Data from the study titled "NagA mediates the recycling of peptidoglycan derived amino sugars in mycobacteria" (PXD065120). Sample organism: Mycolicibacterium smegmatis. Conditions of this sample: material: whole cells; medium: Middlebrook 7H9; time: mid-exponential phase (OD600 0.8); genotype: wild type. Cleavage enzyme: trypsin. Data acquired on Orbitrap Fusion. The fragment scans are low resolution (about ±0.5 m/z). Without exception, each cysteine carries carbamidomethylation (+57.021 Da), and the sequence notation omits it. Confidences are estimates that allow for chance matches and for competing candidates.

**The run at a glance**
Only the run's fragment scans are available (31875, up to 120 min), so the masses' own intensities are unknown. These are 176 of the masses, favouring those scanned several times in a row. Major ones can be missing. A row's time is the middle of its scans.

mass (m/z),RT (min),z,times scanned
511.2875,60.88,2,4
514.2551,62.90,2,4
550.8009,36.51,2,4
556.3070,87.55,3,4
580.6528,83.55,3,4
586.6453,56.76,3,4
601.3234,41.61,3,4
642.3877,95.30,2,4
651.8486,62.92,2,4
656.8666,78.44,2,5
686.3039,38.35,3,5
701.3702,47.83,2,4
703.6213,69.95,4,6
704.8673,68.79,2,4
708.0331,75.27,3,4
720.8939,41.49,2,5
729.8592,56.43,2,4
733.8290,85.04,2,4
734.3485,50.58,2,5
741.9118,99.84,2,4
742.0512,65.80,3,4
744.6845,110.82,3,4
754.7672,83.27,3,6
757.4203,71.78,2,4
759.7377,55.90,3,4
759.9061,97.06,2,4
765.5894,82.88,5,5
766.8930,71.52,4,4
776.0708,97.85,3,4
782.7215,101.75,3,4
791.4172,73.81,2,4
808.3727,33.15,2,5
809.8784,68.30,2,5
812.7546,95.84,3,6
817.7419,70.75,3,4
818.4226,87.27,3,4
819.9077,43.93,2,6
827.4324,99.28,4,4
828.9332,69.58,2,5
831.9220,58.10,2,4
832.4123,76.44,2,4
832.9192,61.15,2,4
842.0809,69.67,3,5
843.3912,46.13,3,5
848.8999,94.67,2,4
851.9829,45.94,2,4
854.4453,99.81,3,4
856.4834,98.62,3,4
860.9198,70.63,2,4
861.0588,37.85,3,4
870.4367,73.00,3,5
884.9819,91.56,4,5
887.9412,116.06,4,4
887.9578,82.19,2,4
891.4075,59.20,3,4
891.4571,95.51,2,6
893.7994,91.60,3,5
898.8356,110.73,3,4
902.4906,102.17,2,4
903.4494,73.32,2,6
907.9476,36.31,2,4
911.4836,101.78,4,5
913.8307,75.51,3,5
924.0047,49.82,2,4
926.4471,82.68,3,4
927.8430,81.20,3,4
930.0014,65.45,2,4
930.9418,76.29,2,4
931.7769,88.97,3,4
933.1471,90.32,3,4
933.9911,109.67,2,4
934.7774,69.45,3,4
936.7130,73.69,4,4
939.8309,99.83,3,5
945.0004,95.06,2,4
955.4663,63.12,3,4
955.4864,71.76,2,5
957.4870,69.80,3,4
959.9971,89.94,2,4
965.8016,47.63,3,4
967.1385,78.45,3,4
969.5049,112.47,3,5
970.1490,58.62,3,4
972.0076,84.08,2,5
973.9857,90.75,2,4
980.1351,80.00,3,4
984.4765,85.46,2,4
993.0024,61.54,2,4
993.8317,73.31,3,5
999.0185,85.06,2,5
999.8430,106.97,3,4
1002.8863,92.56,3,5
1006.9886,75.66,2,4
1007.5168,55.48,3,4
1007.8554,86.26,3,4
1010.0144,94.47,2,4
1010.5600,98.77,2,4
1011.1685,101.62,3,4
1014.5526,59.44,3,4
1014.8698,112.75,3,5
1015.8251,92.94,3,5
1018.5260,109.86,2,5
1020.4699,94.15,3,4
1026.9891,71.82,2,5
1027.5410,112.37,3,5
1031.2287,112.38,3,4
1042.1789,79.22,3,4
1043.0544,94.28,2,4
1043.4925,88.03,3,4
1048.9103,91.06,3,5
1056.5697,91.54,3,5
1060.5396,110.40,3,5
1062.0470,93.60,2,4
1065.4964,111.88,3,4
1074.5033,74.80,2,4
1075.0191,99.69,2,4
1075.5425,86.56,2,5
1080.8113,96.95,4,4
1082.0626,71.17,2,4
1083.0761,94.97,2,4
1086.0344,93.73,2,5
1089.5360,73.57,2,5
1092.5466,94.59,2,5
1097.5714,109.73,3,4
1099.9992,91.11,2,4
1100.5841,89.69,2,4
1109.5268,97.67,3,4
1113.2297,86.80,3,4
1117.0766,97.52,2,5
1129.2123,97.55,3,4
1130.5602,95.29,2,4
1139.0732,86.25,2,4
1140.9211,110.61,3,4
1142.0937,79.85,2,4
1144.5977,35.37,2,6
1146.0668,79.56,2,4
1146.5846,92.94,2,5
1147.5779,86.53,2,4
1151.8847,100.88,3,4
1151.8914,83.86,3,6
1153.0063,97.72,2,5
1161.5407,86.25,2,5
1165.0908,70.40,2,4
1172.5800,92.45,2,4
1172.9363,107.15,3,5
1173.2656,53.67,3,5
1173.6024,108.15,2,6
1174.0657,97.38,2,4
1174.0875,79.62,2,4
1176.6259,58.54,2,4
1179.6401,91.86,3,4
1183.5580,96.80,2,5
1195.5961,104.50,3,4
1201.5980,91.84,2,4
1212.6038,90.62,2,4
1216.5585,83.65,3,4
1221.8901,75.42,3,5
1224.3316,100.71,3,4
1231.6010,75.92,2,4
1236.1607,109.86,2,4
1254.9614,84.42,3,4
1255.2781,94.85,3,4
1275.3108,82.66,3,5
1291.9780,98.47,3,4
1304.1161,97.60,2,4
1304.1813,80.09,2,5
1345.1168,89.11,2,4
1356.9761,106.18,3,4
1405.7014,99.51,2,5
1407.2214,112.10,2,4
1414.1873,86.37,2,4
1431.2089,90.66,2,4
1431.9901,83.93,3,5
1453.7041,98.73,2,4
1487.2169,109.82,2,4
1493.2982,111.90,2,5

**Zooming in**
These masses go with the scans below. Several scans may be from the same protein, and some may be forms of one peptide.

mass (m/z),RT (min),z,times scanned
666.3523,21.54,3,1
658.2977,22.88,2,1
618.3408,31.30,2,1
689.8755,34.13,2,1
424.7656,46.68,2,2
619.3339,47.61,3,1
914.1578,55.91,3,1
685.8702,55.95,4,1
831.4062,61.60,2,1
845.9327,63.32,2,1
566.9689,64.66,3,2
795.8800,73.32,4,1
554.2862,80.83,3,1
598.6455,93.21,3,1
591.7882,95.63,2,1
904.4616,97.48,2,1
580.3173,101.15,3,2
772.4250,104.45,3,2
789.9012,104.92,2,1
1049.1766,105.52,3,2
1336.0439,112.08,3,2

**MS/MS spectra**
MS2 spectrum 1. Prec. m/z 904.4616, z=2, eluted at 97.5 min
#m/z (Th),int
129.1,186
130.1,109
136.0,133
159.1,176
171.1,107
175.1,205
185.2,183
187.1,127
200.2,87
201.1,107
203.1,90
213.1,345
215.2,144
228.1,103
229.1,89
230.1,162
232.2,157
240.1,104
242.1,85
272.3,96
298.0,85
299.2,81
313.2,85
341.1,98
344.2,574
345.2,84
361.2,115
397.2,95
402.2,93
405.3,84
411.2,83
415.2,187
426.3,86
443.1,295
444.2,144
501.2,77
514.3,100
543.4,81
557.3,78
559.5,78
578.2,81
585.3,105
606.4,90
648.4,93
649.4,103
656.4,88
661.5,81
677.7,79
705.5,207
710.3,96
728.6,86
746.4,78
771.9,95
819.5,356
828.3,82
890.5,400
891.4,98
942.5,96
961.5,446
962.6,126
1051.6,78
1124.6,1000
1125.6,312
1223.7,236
Interpreted peaks: 175.1 -> y1 +R, 232.2 -> y2 +G, 648.4 -> y6, 705.5 -> y7 +G, 819.5 -> y8 +N, 890.5 -> y9 +A, 961.5 -> y10 +A, 1124.6 -> y11 +Y, 1223.7 -> y12 +V, 677.7 -> y13 2+ +M, 129.1 -> b2 +AG, 242.1 -> b3 +L, 585.3 -> b6 +PDM, 215.2 -> y2-NH3, 313.2 -> y3-H2O, 557.3 -> a6, 656.4 -> a7, 426.3 -> y4-H2O or a5, 136.0 -> Y immonium, 891.4 -> y9 isotope, 962.6 -> y10 isotope, 1125.6 -> y11 isotope
Match: AGLPDMVYAANGGFIVGR
Match confidence: almost certain, 99%
Protein: Amidinotransferase (MSMEI_1379, I7FY62)

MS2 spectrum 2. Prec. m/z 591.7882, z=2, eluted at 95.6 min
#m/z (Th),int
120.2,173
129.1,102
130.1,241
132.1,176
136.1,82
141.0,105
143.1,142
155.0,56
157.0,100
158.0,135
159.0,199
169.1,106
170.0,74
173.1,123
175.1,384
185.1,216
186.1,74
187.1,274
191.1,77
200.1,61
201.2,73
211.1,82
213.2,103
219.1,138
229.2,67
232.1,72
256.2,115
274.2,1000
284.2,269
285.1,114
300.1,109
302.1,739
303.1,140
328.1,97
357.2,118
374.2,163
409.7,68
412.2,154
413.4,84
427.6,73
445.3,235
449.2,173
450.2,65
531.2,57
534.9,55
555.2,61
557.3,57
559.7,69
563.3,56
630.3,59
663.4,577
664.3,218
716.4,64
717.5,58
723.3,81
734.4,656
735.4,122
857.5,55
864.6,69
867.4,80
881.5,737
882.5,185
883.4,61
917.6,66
Interpreted peaks: 175.1 -> y1 +R, 374.2 -> y3 +AQ, 445.3 -> y4 +A, 663.4 -> y6 +AF, 734.4 -> y7 +A, 881.5 -> y8 +F, 302.1 -> b2 +DW, 449.2 -> b3 +F, 157.0 -> y1-H2O, 357.2 -> y3-NH3, 716.4 -> y7-H2O, 284.2 -> b2-H2O, 274.2 -> a2, 563.3 -> a5, 120.2 -> F immonium, 159.0 -> W immonium, 450.2 -> b3 isotope, 664.3 -> y6 isotope, 735.4 -> y7 isotope, 882.5 -> y8 isotope
Match: DWFAAFAAQR
Match confidence: almost certain, 99%
Protein: N-carbamoyl-L-amino acid amidohydrolase (MSMEG_0819, A0QQN5)

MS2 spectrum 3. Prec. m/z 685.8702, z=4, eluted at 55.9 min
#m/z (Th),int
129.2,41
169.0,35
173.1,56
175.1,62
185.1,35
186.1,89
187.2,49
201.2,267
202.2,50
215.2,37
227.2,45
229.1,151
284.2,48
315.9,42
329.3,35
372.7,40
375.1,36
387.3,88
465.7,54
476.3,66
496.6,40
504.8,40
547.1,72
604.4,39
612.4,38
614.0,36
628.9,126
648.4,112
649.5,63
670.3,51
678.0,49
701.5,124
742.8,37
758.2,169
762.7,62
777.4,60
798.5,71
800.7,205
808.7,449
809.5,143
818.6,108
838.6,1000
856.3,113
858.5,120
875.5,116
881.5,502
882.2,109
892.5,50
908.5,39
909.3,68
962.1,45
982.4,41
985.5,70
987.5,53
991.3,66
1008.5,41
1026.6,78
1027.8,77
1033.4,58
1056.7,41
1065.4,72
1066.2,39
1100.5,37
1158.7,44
Interpreted peaks: 175.1 -> y1 +R, 375.1 -> y3 +LS, 476.3 -> y4 +T, 648.4 -> y6 +TA, 818.6 -> y8 +GI, 1158.7 -> y11 +PQD, 701.5 -> y13 2+ +SR, 758.2 -> y14 2+ +L, 808.7 -> y15 2+ +T, 858.5 -> y16 2+ +V, 800.7 -> y22 3+, 838.6 -> y23 3+ +L, 881.5 -> y24 3+ +E, 229.1 -> b2 +VE, 612.4 -> b5 +LNR, 1026.6 -> b9, 670.3 -> b12 2+ +VTL, 962.1 -> b17 2+, 856.3 -> b24 3+, 1008.5 -> b9-H2O, 201.2 -> a2
Match: VELNRPSETVTLSRPQDGITATLSR
Match confidence: almost certain, 99%
Protein: Oxppcycle protein OpcA (opcA, I7G8F6)

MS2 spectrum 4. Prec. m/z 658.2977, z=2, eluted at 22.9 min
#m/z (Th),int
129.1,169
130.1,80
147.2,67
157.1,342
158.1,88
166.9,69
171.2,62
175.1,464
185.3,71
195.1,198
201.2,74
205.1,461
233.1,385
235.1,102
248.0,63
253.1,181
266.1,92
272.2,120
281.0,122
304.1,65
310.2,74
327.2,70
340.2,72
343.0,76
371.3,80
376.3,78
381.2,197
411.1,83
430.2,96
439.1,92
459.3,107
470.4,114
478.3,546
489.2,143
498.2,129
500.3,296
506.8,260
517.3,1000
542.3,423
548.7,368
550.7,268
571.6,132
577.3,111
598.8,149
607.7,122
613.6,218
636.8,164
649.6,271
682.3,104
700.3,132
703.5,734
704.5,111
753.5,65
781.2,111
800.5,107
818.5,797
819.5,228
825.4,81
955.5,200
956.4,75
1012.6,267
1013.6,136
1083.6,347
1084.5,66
Interpreted peaks: 175.1 -> y1 +R, 517.3 -> y4 +PMN, 703.5 -> y6 +SV, 818.5 -> y7 +D, 955.5 -> y8 +H, 478.3 -> y8 2+, 1012.6 -> y9 +G, 506.8 -> y9 2+, 1083.6 -> y10 +A, 542.3 -> y10 2+, 233.1 -> b2 +TM, 304.1 -> b3 +A, 498.2 -> b5 +GH, 700.3 -> b7 +DS, 157.1 -> y1-H2O, 272.2 -> y2-NH3, 500.3 -> y4-NH3, 682.3 -> b7-H2O, 205.1 -> a2, 470.4 -> a5, 649.6 -> precursor-H2O 2+, 704.5 -> y6 isotope, 819.5 -> y7 isotope, 956.4 -> y8 isotope, 1013.6 -> y9 isotope, 1084.5 -> y10 isotope
Match: TMAGHDSVPMNR
Match confidence: almost certain, 99%
Protein: N-carbamoyl-L-amino acid amidohydrolase (MSMEG_0819, A0QQN5)

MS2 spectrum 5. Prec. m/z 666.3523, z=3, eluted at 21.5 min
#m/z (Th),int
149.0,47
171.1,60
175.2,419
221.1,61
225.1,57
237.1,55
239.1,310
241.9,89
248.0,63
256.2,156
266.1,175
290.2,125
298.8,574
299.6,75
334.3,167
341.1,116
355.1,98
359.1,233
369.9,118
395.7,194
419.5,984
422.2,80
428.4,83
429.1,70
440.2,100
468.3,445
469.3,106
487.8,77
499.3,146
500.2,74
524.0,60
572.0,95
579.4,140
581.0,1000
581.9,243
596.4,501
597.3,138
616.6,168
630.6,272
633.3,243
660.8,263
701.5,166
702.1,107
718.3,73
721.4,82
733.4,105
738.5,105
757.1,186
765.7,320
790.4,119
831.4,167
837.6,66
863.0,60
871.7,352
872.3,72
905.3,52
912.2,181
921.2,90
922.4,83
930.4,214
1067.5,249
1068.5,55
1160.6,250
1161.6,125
Interpreted peaks: 175.2 -> y1 +R, 499.3 -> y4 +PAR, 334.3 -> y6 2+ +AP, 738.5 -> y7 +A, 369.9 -> y7 2+, 837.6 -> y8 +V, 419.5 -> y8 2+, 765.7 -> y15 2+, 871.7 -> y17 2+ +PD, 256.2 -> b2 +VR, 468.3 -> b4 +PD, 733.4 -> b6 +QH, 790.4 -> b7 +G, 395.7 -> b7 2+, 487.8 -> b9 2+ +PS, 1160.6 -> b11 +AD, 581.0 -> b11 2+, 630.6 -> b12 2+ +V, 912.2 -> b18 2+, 721.4 -> y7-NH3, 239.1 -> b2-NH3, 572.0 -> b11-H2O 2+, 298.8 -> b5 2+ or y5 2+, 579.4 -> y5-NH3 or b5-NH3, 596.4 -> y5 or b5, 633.3 -> y13 2+ or y18 3+, 701.5 -> y14 2+ or b14 2+, 469.3 -> b4 isotope, 1161.6 -> b11 isotope
Match: VRPDQHGPSADVAAPPARR
Match confidence: almost certain, 99%
Protein: Amidinotransferase (MSMEI_1379, I7FY62)

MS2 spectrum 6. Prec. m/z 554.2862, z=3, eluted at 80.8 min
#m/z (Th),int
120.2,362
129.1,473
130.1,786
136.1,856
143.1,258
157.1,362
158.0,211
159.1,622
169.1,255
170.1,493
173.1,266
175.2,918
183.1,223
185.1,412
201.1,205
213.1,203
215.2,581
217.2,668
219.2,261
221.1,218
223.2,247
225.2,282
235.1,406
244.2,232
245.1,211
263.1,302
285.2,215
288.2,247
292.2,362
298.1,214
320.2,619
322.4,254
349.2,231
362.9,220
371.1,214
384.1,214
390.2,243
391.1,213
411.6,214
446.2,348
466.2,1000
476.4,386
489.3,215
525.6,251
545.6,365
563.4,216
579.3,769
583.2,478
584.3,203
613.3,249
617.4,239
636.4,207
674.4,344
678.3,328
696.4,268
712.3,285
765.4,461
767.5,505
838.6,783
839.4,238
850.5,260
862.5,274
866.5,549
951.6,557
Interpreted peaks: 175.2 -> y1 +R, 446.2 -> y4 +AAE, 583.2 -> y5 +H, 696.4 -> y6 +L, 767.5 -> y7 +A, 838.6 -> y8 +A, 951.6 -> y9 +I, 476.4 -> y9 2+, 263.1 -> b2 +FD, 320.2 -> b3 +G, 235.1 -> a2, 292.2 -> a3 or y5 2+, 120.2 -> F immonium, 136.1 -> Y immonium, 584.3 -> y5 isotope, 839.4 -> y8 isotope
Match: FDGAYGVIAALHAAER
Match confidence: almost certain, 99%
Protein: N-carbamoyl-L-amino acid amidohydrolase (MSMEG_0819, A0QQN5)

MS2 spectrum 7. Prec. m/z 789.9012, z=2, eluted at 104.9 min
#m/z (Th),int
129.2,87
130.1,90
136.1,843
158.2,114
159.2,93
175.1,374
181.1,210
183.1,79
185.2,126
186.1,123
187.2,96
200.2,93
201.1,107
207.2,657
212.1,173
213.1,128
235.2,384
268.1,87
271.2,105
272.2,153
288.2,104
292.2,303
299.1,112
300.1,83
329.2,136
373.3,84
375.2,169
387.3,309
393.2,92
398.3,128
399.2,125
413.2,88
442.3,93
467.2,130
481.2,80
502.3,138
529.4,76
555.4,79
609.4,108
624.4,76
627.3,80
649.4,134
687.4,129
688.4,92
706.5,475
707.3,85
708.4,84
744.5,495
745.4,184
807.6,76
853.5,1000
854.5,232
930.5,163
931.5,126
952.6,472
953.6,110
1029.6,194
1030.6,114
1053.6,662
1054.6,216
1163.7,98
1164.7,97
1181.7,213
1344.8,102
Interpreted peaks: 175.1 -> y1 +R, 288.2 -> y2 +L, 387.3 -> y3 +V, 502.3 -> y4 +D, 649.4 -> y5 +F, 706.5 -> y6 +G, 853.5 -> y7 +F, 952.6 -> y8 +V, 1053.6 -> y9 +T, 1181.7 -> y10 +Q, 1344.8 -> y11 +Y, 235.2 -> b2 +SF, 398.3 -> b3 +Y, 627.3 -> b5 +QT, 930.5 -> b8 +VFG, 158.2 -> y1-NH3, 271.2 -> y2-NH3, 1163.7 -> y10-H2O, 609.4 -> b5-H2O, 207.2 -> a2, 136.1 -> Y immonium, 854.5 -> y7 isotope, 953.6 -> y8 isotope, 1054.6 -> y9 isotope
Match: SFYQTVFGFDVLR
Match confidence: almost certain, 99%
Protein: Lactoylglutathione lyase (MSMEI_6561, I7GBJ6)

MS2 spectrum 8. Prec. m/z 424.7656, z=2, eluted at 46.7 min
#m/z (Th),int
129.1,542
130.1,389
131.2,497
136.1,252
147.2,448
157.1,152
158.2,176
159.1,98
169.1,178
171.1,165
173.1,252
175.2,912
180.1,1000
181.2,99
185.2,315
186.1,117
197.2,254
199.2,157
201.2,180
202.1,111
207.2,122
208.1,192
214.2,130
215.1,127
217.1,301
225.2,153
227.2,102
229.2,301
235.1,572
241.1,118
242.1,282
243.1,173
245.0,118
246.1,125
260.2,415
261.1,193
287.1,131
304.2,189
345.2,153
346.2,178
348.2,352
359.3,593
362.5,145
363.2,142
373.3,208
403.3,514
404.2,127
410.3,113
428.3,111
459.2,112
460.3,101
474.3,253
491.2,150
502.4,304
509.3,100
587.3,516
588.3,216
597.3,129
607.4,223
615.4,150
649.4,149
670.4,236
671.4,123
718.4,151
Interpreted peaks: 147.2 -> y1 +K, 260.2 -> y2 +L, 373.3 -> y3 +L, 607.4 -> y5 +YA, 304.2 -> y5 2+, 242.1 -> b2 +LQ, 129.1 -> y1-H2O, 718.4 -> y6-NH3, 225.2 -> b2-NH3, 459.2 -> b4-NH3, 214.2 -> a2, 136.1 -> Y immonium
Match: LQYALLK
Match confidence: highly likely, 95%
Protein: 3-hydroxybutyryl-CoA dehydrogenase (MSMEG_6791, A0R761)

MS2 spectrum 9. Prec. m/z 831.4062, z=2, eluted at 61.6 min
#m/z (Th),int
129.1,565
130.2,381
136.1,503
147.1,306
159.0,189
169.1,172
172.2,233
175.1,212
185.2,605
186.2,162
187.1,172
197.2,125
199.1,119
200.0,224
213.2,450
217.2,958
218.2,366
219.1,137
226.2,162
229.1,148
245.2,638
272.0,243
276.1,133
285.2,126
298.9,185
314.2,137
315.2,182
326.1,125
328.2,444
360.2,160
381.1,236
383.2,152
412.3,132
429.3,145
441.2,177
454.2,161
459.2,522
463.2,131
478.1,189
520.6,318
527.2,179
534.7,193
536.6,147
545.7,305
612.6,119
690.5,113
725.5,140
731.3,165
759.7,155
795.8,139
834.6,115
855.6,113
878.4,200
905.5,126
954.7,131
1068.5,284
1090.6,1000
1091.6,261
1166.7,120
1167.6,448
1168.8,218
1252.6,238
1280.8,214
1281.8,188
Interpreted peaks: 147.1 -> y1 +K, 360.2 -> y3 +VN, 690.5 -> y6 +TND, 878.4 -> y8 +TS, 1090.6 -> y10 +PD, 545.7 -> y10 2+, 245.2 -> b2 +MI, 459.2 -> b4 +VD, 129.1 -> y1-H2O, 326.1 -> b3-H2O, 441.2 -> b4-H2O, 217.2 -> a2, 1091.6 -> y10 isotope
Match: MIVDLPDTSTNDVNK
Match confidence: almost certain, 99%
Protein: Oxppcycle protein OpcA (opcA, I7G8F6)

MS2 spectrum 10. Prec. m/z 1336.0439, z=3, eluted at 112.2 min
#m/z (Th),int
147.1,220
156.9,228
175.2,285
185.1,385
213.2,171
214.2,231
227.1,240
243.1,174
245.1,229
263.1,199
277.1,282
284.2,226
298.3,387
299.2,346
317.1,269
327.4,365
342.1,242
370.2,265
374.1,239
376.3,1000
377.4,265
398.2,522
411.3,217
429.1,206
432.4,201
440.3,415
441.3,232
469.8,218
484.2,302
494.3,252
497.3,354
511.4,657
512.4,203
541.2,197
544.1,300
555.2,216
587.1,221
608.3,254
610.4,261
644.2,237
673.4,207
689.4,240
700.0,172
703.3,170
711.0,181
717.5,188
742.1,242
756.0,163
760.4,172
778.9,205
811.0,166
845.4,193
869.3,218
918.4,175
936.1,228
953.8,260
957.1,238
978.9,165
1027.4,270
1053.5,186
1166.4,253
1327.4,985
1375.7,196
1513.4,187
Interpreted peaks: 175.2 -> y1 +R, 689.4 -> y6, 760.4 -> y7 +A, 185.1 -> b2 +AL, 298.3 -> b3 +L, 440.3 -> b5 +AA, 511.4 -> b6 +A, 610.4 -> b7 +V, 512.4 -> b6 isotope
Match: ALLAAAVDQEPFEPVSSAVVSGLKDEPALDILAGWLASR
Match confidence: highly likely, 90%
Protein: Oxppcycle protein OpcA (opcA, I7G8F6)

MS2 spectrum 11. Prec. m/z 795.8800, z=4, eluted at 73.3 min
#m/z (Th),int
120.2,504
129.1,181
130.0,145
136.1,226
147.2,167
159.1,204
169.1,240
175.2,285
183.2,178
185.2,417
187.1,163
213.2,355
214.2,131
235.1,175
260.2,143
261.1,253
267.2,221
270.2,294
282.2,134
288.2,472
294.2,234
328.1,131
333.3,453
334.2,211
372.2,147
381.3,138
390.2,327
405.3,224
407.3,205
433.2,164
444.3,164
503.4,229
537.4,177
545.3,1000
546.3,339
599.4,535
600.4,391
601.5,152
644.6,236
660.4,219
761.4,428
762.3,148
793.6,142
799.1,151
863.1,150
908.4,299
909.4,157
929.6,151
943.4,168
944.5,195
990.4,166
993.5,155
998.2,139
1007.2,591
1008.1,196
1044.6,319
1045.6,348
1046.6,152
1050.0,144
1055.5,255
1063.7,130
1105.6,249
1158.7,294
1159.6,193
Interpreted peaks: 175.2 -> y1 +R, 333.3 -> y3 +GT, 545.3 -> y5 +PD, 660.4 -> y6 +D, 761.4 -> y7 +T, 381.3 -> y7 2+, 908.4 -> y8 +F, 1055.5 -> y9 +F, 990.4 -> y19 2+, 187.1 -> b2 +DA, 444.3 -> b5 +GAE, 1105.6 -> b12, 799.1 -> b16 2+, 863.1 -> b18 2+ +GA, 1007.2 -> b22 2+, 1063.7 -> b23 2+ +I, 169.1 -> b2-H2O, 159.1 -> a2, 120.2 -> F immonium, 546.3 -> y5 isotope, 762.3 -> y7 isotope, 909.4 -> y8 isotope
Match: DAGAEVLHGGVVPHQEGASSGGIFFTDPDGTR
Match confidence: almost certain, 99%
Protein: Lactoylglutathione lyase (MSMEI_6561, I7GBJ6)

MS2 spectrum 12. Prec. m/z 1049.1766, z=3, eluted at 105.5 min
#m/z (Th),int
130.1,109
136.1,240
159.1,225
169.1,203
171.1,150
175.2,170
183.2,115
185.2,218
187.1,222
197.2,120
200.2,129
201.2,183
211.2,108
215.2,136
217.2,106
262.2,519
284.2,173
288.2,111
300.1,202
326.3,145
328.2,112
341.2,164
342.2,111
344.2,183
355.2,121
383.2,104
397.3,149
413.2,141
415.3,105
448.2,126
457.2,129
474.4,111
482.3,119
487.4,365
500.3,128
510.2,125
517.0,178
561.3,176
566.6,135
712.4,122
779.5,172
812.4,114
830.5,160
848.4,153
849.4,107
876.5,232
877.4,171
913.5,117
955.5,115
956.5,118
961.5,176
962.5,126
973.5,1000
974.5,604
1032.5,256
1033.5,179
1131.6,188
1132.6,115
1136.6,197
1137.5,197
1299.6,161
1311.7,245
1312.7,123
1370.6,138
Interpreted peaks: 175.2 -> y1 +R, 262.2 -> y2 +S, 474.4 -> y4 +PD, 779.5 -> y7 +AFS, 876.5 -> y8 +P, 973.5 -> y9 +P, 487.4 -> y9 2+, 1136.6 -> y10 +Y, 1299.6 -> y11 +Y, 1370.6 -> y12 +A, 448.2 -> b3 +FYH, 848.4 -> b7, 961.5 -> b8 +L, 1032.5 -> b9 +A, 517.0 -> b9 2+, 1131.6 -> b10 +V, 566.6 -> b10 2+, 955.5 -> y9-H2O, 956.5 -> y9-NH3, 561.3 -> y5 or b4, 136.1 -> Y immonium, 849.4 -> b7 isotope, 962.5 -> b8 isotope, 974.5 -> y9 isotope, 1033.5 -> b9 isotope, 1132.6 -> b10 isotope
Match: FYHLDTALAVLDDTTVAYYPPAFSPDSR
Match confidence: almost certain, 99%
Protein: Amidinotransferase (MSMEI_1379, I7FY62)

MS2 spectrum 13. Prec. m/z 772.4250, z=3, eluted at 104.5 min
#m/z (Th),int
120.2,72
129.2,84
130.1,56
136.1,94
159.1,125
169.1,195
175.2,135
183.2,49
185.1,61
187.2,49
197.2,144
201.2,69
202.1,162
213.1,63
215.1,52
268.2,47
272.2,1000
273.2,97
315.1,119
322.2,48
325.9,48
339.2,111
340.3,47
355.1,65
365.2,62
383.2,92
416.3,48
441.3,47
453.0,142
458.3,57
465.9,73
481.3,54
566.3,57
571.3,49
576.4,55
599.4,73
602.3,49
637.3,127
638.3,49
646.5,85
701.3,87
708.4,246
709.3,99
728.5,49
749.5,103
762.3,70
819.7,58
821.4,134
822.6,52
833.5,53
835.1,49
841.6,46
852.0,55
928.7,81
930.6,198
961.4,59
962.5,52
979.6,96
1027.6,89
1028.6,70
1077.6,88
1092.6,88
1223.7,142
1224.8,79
Interpreted peaks: 175.2 -> y1 +R, 272.2 -> y2 +P, 599.4 -> y5 +LVD, 728.5 -> y6 +E, 841.6 -> y7 +L, 928.7 -> y8 +S, 1027.6 -> y9 +V, 1223.7 -> y11 +PV, 566.3 -> b5, 637.3 -> b6 +A, 708.4 -> b7 +A, 821.4 -> b8 +I, 979.6 -> b10 +TG, 1092.6 -> b11 +L, 961.4 -> b10-H2O, 638.3 -> b6 isotope, 709.3 -> b7 isotope, 1028.6 -> y9 isotope, 1224.8 -> y11 isotope
Match: AHDEIAAITGLPVVSLELVDPR
Match confidence: almost certain, 99%
Protein: Amidinotransferase (MSMEI_1379, I7FY62)

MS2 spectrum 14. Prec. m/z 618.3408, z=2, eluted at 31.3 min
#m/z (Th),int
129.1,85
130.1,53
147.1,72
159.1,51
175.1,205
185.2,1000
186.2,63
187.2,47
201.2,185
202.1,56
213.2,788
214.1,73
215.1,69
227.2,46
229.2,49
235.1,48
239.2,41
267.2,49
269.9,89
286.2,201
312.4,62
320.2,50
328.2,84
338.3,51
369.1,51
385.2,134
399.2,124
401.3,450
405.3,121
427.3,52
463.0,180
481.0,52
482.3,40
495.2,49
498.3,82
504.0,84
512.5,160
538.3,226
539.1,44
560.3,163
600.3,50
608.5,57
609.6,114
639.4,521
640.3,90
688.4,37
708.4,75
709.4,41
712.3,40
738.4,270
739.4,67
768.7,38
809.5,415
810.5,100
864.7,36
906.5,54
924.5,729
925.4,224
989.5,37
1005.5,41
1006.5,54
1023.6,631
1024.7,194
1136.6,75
Interpreted peaks: 175.1 -> y1 +R, 401.3 -> y3 +PE, 538.3 -> y4 +H, 639.4 -> y5 +T, 320.2 -> y5 2+, 738.4 -> y6 +V, 809.5 -> y7 +A, 405.3 -> y7 2+, 924.5 -> y8 +D, 463.0 -> y8 2+, 1023.6 -> y9 +V, 512.5 -> y9 2+, 1136.6 -> y10 +L, 213.2 -> b2 +VL, 312.4 -> b3 +V, 427.3 -> b4 +D, 498.3 -> b5 +A, 286.2 -> y2-H2O, 906.5 -> y8-H2O, 1005.5 -> y9-H2O, 1006.5 -> y9-NH3, 185.2 -> a2, 609.6 -> precursor-H2O 2+, 539.1 -> y4 isotope, 640.3 -> y5 isotope, 739.4 -> y6 isotope, 810.5 -> y7 isotope, 925.4 -> y8 isotope, 1024.7 -> y9 isotope
Match: VLVDAVTHPER
Match confidence: almost certain, 99%
Protein: 3-hydroxybutyryl-CoA dehydrogenase (MSMEG_6791, A0R761)

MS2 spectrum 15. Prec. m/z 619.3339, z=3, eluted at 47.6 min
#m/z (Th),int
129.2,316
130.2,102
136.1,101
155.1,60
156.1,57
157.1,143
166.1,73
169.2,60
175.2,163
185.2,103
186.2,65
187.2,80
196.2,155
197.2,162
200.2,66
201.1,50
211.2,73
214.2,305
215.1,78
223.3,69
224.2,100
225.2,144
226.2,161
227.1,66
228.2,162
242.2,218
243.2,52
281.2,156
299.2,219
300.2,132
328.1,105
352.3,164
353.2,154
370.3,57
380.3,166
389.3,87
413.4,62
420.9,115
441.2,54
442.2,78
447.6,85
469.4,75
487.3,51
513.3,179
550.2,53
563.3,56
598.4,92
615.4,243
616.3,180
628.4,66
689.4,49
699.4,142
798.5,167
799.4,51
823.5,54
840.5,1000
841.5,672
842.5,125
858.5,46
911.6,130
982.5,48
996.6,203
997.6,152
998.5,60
Interpreted peaks: 175.2 -> y1 +R, 487.3 -> y4 +ALK, 228.2 -> b2 +VQ, 157.1 -> y1-H2O, 469.4 -> y4-H2O, 211.2 -> b2-NH3, 200.2 -> a2, 598.4 -> y5-H2O or a6
Match: VQIADVNAEATQEALKR
Match confidence: highly likely, 90%
Protein: 3-hydroxybutyryl-CoA dehydrogenase (MSMEG_6791, A0R761)

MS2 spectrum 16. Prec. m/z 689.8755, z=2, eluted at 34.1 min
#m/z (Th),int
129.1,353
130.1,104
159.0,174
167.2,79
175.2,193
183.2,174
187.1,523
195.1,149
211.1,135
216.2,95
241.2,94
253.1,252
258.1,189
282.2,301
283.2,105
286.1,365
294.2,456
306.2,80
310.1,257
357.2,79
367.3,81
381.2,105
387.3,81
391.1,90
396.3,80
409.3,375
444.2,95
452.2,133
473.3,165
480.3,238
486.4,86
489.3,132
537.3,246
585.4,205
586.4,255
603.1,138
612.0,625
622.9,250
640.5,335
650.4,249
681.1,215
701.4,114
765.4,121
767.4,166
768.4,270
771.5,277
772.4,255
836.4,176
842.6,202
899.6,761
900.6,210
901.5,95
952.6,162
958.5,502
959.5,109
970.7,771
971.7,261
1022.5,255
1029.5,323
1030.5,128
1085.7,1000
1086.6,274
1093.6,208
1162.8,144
Interpreted peaks: 175.2 -> y1 +R, 387.3 -> y3 +VL, 486.4 -> y4 +V, 585.4 -> y5 +V, 771.5 -> y7 +GE, 842.6 -> y8 +A, 899.6 -> y9 +G, 970.7 -> y10 +A, 1085.7 -> y11 +D, 612.0 -> y12 2+ +H, 640.5 -> y13 2+ +G, 294.2 -> b3 +VGH, 409.3 -> b4 +D, 480.3 -> b5 +A, 537.3 -> b6 +G, 952.6 -> y10-H2O, 391.1 -> b4-H2O, 129.1 -> a2, 381.2 -> a4, 452.2 -> a5, 603.1 -> b13 2+ or y12-H2O 2+, 681.1 -> precursor-H2O 2+, 900.6 -> y9 isotope, 971.7 -> y10 isotope, 1086.6 -> y11 isotope
Match: VGHDAGAGEVVVLR
Match confidence: almost certain, 99%
Protein: Oxppcycle protein OpcA (opcA, I7G8F6)

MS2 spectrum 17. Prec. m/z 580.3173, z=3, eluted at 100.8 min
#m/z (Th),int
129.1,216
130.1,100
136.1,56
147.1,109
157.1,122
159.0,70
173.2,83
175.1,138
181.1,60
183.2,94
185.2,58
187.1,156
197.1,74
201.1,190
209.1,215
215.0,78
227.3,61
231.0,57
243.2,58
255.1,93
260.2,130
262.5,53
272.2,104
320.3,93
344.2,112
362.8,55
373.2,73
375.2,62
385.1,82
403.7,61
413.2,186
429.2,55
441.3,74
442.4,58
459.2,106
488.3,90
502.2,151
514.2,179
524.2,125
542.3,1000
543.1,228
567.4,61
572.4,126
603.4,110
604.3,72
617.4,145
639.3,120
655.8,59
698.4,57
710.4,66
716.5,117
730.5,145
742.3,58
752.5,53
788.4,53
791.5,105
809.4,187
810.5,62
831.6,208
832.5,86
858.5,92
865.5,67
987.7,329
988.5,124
Interpreted peaks: 147.1 -> y1 +K, 260.2 -> y2 +L, 373.2 -> y3 +L, 502.2 -> y4 +E, 603.4 -> y5 +T, 716.5 -> y6 +L, 831.6 -> y7 +D, 987.7 -> y9 +GV, 209.1 -> b2 +HA, 413.2 -> b4 +GF, 542.3 -> b5 +E, 639.3 -> b6 +P, 320.3 -> b6 2+, 752.5 -> b7 +I, 809.4 -> b8 +G, 129.1 -> y1-H2O, 243.2 -> y2-NH3, 698.4 -> y6-H2O, 524.2 -> b5-H2O, 181.1 -> a2, 543.1 -> b5 isotope, 810.5 -> b8 isotope, 832.5 -> y7 isotope, 988.5 -> y9 isotope
Match: HAGFEPIGVDLTELLK
Match confidence: almost certain, 99%
Protein: Amidinotransferase (MSMEI_1379, I7FY62)

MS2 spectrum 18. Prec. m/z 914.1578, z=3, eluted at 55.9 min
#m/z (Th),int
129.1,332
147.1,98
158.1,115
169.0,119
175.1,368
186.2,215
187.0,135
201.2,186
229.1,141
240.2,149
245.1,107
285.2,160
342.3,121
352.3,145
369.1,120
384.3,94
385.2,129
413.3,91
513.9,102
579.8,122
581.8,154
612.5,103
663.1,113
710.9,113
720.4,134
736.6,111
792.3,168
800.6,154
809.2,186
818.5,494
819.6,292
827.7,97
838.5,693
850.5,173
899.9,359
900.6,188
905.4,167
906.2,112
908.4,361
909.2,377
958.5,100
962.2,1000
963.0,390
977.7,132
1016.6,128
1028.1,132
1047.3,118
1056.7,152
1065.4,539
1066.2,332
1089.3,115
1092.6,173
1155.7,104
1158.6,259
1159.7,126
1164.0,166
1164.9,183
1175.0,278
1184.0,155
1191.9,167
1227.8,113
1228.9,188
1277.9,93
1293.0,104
Same neutral mass as scan 3, in a different charge state and at about the same time. Shared peaks include that scan's b2, b5, b17 2+, y1, y8, y11 and y23 3+.
Interpreted peaks: 175.1 -> y1 +R, 818.5 -> y8, 1158.6 -> y11 +PQD, 579.8 -> y11 2+, 1016.6 -> y19 2+, 1065.4 -> y20 2+ +P, 838.5 -> y23 3+ +LNR, 229.1 -> b2 +VE, 342.3 -> b3 +L, 612.5 -> b5 +NR, 513.9 -> b9 2+, 792.3 -> b14 2+, 962.2 -> b17 2+ +PQD, 1047.3 -> b19 2+ +GI, 1184.0 -> b22 2+ +TAT, 158.1 -> y1-NH3, 245.1 -> y2-NH3, 201.2 -> a2, 819.6 -> y8 isotope, 1159.7 -> y11 isotope
Match: VELNRPSETVTLSRPQDGITATLSR
Match confidence: highly likely, 90%
Protein: Oxppcycle protein OpcA (opcA, I7G8F6)

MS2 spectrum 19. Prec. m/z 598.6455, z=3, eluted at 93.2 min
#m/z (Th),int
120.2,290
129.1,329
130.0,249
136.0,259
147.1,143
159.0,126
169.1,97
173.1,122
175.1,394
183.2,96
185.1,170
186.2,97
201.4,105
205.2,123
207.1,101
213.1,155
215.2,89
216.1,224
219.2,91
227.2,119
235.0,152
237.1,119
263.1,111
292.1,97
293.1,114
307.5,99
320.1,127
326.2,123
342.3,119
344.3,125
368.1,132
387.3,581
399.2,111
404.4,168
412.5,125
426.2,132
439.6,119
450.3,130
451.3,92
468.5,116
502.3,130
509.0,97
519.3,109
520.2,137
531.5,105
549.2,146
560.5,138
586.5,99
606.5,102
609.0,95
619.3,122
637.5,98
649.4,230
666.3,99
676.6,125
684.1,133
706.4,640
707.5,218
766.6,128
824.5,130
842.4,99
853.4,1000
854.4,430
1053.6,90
Relative to scan 7, this peptide measures about 215.13 Da heavier. Recurring here: that scan's y1, y3, y4, y5, y6, y7 and y9. Moved by the same mass: that scan's b2 to 450.3 (b4 here), b5 to 842.4 (b7 here).
Interpreted peaks: 175.1 -> y1 +R, 387.3 -> y3 +VL, 502.3 -> y4 +D, 649.4 -> y5 +F, 706.4 -> y6 +G, 853.4 -> y7 +F, 1053.6 -> y9 +TV, 216.1 -> b2 +SK, 450.3 -> b4 +SF, 842.4 -> b7 +YQT, 120.2 -> F immonium, 136.0 -> Y immonium, 707.5 -> y6 isotope, 854.4 -> y7 isotope
Match: SKSFYQTVFGFDVLR
Match confidence: almost certain, 99%
Protein: Lactoylglutathione lyase (MSMEI_6561, I7GBJ6)

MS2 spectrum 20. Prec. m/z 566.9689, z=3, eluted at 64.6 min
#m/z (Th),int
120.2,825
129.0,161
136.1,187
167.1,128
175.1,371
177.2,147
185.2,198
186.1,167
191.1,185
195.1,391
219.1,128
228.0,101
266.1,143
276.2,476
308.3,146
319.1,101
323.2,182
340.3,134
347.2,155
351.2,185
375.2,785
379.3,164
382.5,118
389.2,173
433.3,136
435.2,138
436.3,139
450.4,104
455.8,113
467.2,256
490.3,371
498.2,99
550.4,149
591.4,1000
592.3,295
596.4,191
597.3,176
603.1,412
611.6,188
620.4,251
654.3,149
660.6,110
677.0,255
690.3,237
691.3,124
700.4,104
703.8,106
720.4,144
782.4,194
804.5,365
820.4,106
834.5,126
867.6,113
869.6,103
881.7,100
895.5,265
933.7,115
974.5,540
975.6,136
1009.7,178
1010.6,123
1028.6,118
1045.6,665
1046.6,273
Interpreted peaks: 175.1 -> y1 +R, 375.2 -> y3 +LS, 490.3 -> y4 +D, 591.4 -> y5 +T, 690.3 -> y6 +V, 804.5 -> y7 +N, 974.5 -> y9 +GI, 1045.6 -> y10 +A, 620.4 -> y12 2+ +GH, 677.0 -> y13 2+ +L, 129.0 -> b2 +AG, 276.2 -> b3 +F, 347.2 -> b4 +A, 782.4 -> b9, 895.5 -> b10 +I, 1028.6 -> y10-NH3, 596.4 -> b13-H2O 2+, 120.2 -> F immonium, 592.3 -> y5 isotope, 691.3 -> y6 isotope, 975.6 -> y9 isotope, 1046.6 -> y10 isotope
Match: AGFALGHAGINVTDLSR
Match confidence: almost certain, 99%
Protein: Lactoylglutathione lyase (MSMEI_6561, I7GBJ6)

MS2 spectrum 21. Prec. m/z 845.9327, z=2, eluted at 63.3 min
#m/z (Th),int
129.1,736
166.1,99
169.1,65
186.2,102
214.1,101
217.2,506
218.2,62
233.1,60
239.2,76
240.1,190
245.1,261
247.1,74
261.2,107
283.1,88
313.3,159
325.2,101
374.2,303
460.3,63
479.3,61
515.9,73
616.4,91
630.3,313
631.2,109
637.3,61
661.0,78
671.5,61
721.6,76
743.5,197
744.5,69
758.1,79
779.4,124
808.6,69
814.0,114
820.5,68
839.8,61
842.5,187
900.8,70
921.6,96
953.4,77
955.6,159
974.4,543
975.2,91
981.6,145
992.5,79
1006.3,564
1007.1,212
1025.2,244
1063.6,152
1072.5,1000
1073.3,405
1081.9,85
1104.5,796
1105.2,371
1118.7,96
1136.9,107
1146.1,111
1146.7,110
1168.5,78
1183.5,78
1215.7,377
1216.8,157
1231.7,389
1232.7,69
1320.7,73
Interpreted peaks: 616.4 -> y5, 820.5 -> y7 +GF, 921.6 -> y8 +T, 992.5 -> y9 +A, 1063.6 -> y10 +A, 1231.7 -> y12 +PA, 214.1 -> b2 +NV, 313.3 -> b3 +V, 460.3 -> b4 +M(+15.99), 1146.7 -> b12, 186.2 -> a2, 671.5 -> a7, 1118.7 -> a12, 1232.7 -> y12 isotope
Match: NVVM(+15.99)PAAATGFAEQLR
Match confidence: highly likely, 90%
Protein: Amidinotransferase (MSMEI_1379, I7FY62)

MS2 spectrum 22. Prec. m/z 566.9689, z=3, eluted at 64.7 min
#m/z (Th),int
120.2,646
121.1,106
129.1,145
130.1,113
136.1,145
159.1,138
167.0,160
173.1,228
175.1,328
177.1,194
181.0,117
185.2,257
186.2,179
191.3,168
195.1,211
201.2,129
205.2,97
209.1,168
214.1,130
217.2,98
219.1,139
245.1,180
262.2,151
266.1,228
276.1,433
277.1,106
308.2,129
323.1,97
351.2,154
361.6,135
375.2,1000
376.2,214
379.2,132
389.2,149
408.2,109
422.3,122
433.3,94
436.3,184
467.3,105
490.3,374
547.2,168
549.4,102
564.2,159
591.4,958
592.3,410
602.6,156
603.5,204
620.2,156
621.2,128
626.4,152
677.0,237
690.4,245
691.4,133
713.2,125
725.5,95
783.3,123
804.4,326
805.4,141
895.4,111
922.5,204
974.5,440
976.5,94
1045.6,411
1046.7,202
Same precursor as scan 20 and at about the same time. The peaks in common include that scan's y3, y4, y5, y6, y7, y9, y10 and y13 2+.
Interpreted peaks: 175.1 -> y1 +R, 262.2 -> y2 +S, 375.2 -> y3 +L, 490.3 -> y4 +D, 591.4 -> y5 +T, 690.4 -> y6 +V, 804.4 -> y7 +N, 974.5 -> y9 +GI, 1045.6 -> y10 +A, 677.0 -> y13 2+ +LGH, 129.1 -> b2 +AG, 276.1 -> b3 +F, 725.5 -> b8, 895.4 -> b10 +GI, 626.4 -> a7, 120.2 -> F immonium, 376.2 -> y3 isotope, 592.3 -> y5 isotope, 691.4 -> y6 isotope, 805.4 -> y7 isotope, 1046.7 -> y10 isotope
Match: AGFALGHAGINVTDLSR
Match confidence: almost certain, 99%
Protein: Lactoylglutathione lyase (MSMEI_6561, I7GBJ6)

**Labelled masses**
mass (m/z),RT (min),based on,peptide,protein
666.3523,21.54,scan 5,VRPDQHGPSADVAAPPARR,Amidinotransferase (I7FY62)
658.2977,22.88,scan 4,TMAGHDSVPMNR,N-carbamoyl-L-amino acid amidohydrolase (A0QQN5)
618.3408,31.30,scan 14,VLVDAVTHPER,3-hydroxybutyryl-CoA dehydrogenase (A0R761)
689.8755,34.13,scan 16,VGHDAGAGEVVVLR,opcA
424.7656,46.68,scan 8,LQYALLK,3-hydroxybutyryl-CoA dehydrogenase (A0R761)
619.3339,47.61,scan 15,VQIADVNAEATQEALKR,3-hydroxybutyryl-CoA dehydrogenase (A0R761)
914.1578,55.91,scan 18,VELNRPSETVTLSRPQDGITATLSR,opcA
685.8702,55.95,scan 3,VELNRPSETVTLSRPQDGITATLSR,opcA
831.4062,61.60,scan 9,MIVDLPDTSTNDVNK,opcA
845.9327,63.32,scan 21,NVVM(+15.99)PAAATGFAEQLR,Amidinotransferase (I7FY62)
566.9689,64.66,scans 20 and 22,AGFALGHAGINVTDLSR,Lactoylglutathione lyase (I7GBJ6)
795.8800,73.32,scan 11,DAGAEVLHGGVVPHQEGASSGGIFFTDPDGTR,Lactoylglutathione lyase (I7GBJ6)
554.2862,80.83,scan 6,FDGAYGVIAALHAAER,N-carbamoyl-L-amino acid amidohydrolase (A0QQN5)
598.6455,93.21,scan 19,SKSFYQTVFGFDVLR,Lactoylglutathione lyase (I7GBJ6)
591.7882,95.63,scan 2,DWFAAFAAQR,N-carbamoyl-L-amino acid amidohydrolase (A0QQN5)
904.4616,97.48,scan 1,AGLPDMVYAANGGFIVGR,Amidinotransferase (I7FY62)
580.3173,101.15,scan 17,HAGFEPIGVDLTELLK,Amidinotransferase (I7FY62)
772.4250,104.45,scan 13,AHDEIAAITGLPVVSLELVDPR,Amidinotransferase (I7FY62)
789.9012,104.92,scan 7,SFYQTVFGFDVLR,Lactoylglutathione lyase (I7GBJ6)
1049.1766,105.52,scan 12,FYHLDTALAVLDDTTVAYYPPAFSPDSR,Amidinotransferase (I7FY62)
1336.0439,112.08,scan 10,ALLAAAVDQEPFEPVSSAVVSGLKDEPALDILAGWLASR,opcA

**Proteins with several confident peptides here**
- Scans 1, 5, 12, 13, 17 and 21: 6 peptides of Amidinotransferase (MSMEI_1379, I7FY62). These scans cover residues 22-40, 100-117, 179-228 and 259-290 of its 304 residues.
- Scans 2, 4 and 6: 3 peptides of N-carbamoyl-L-amino acid amidohydrolase (MSMEG_0819, A0QQN5). These scans cover residues 38-47, 87-102 and 355-366 of its 419 residues.
- Scans 3, 9, 10, 16 and 18: 4 peptides of Oxppcycle protein OpcA (opcA, I7G8F6). These scans cover residues 1-15, 84-97, 182-220 and 234-258 of its 303 residues.
- Scans 7, 11, 19, 20 and 22: 4 peptides of Lactoylglutathione lyase (MSMEI_6561, I7GBJ6). These scans cover residues 6-37 and 96-127 of its 155 residues.
- Scans 8, 14 and 15: 3 peptides of 3-hydroxybutyryl-CoA dehydrogenase (MSMEG_6791, A0R761). These scans cover residues 30-46, 127-137 and 194-200 of its 320 residues.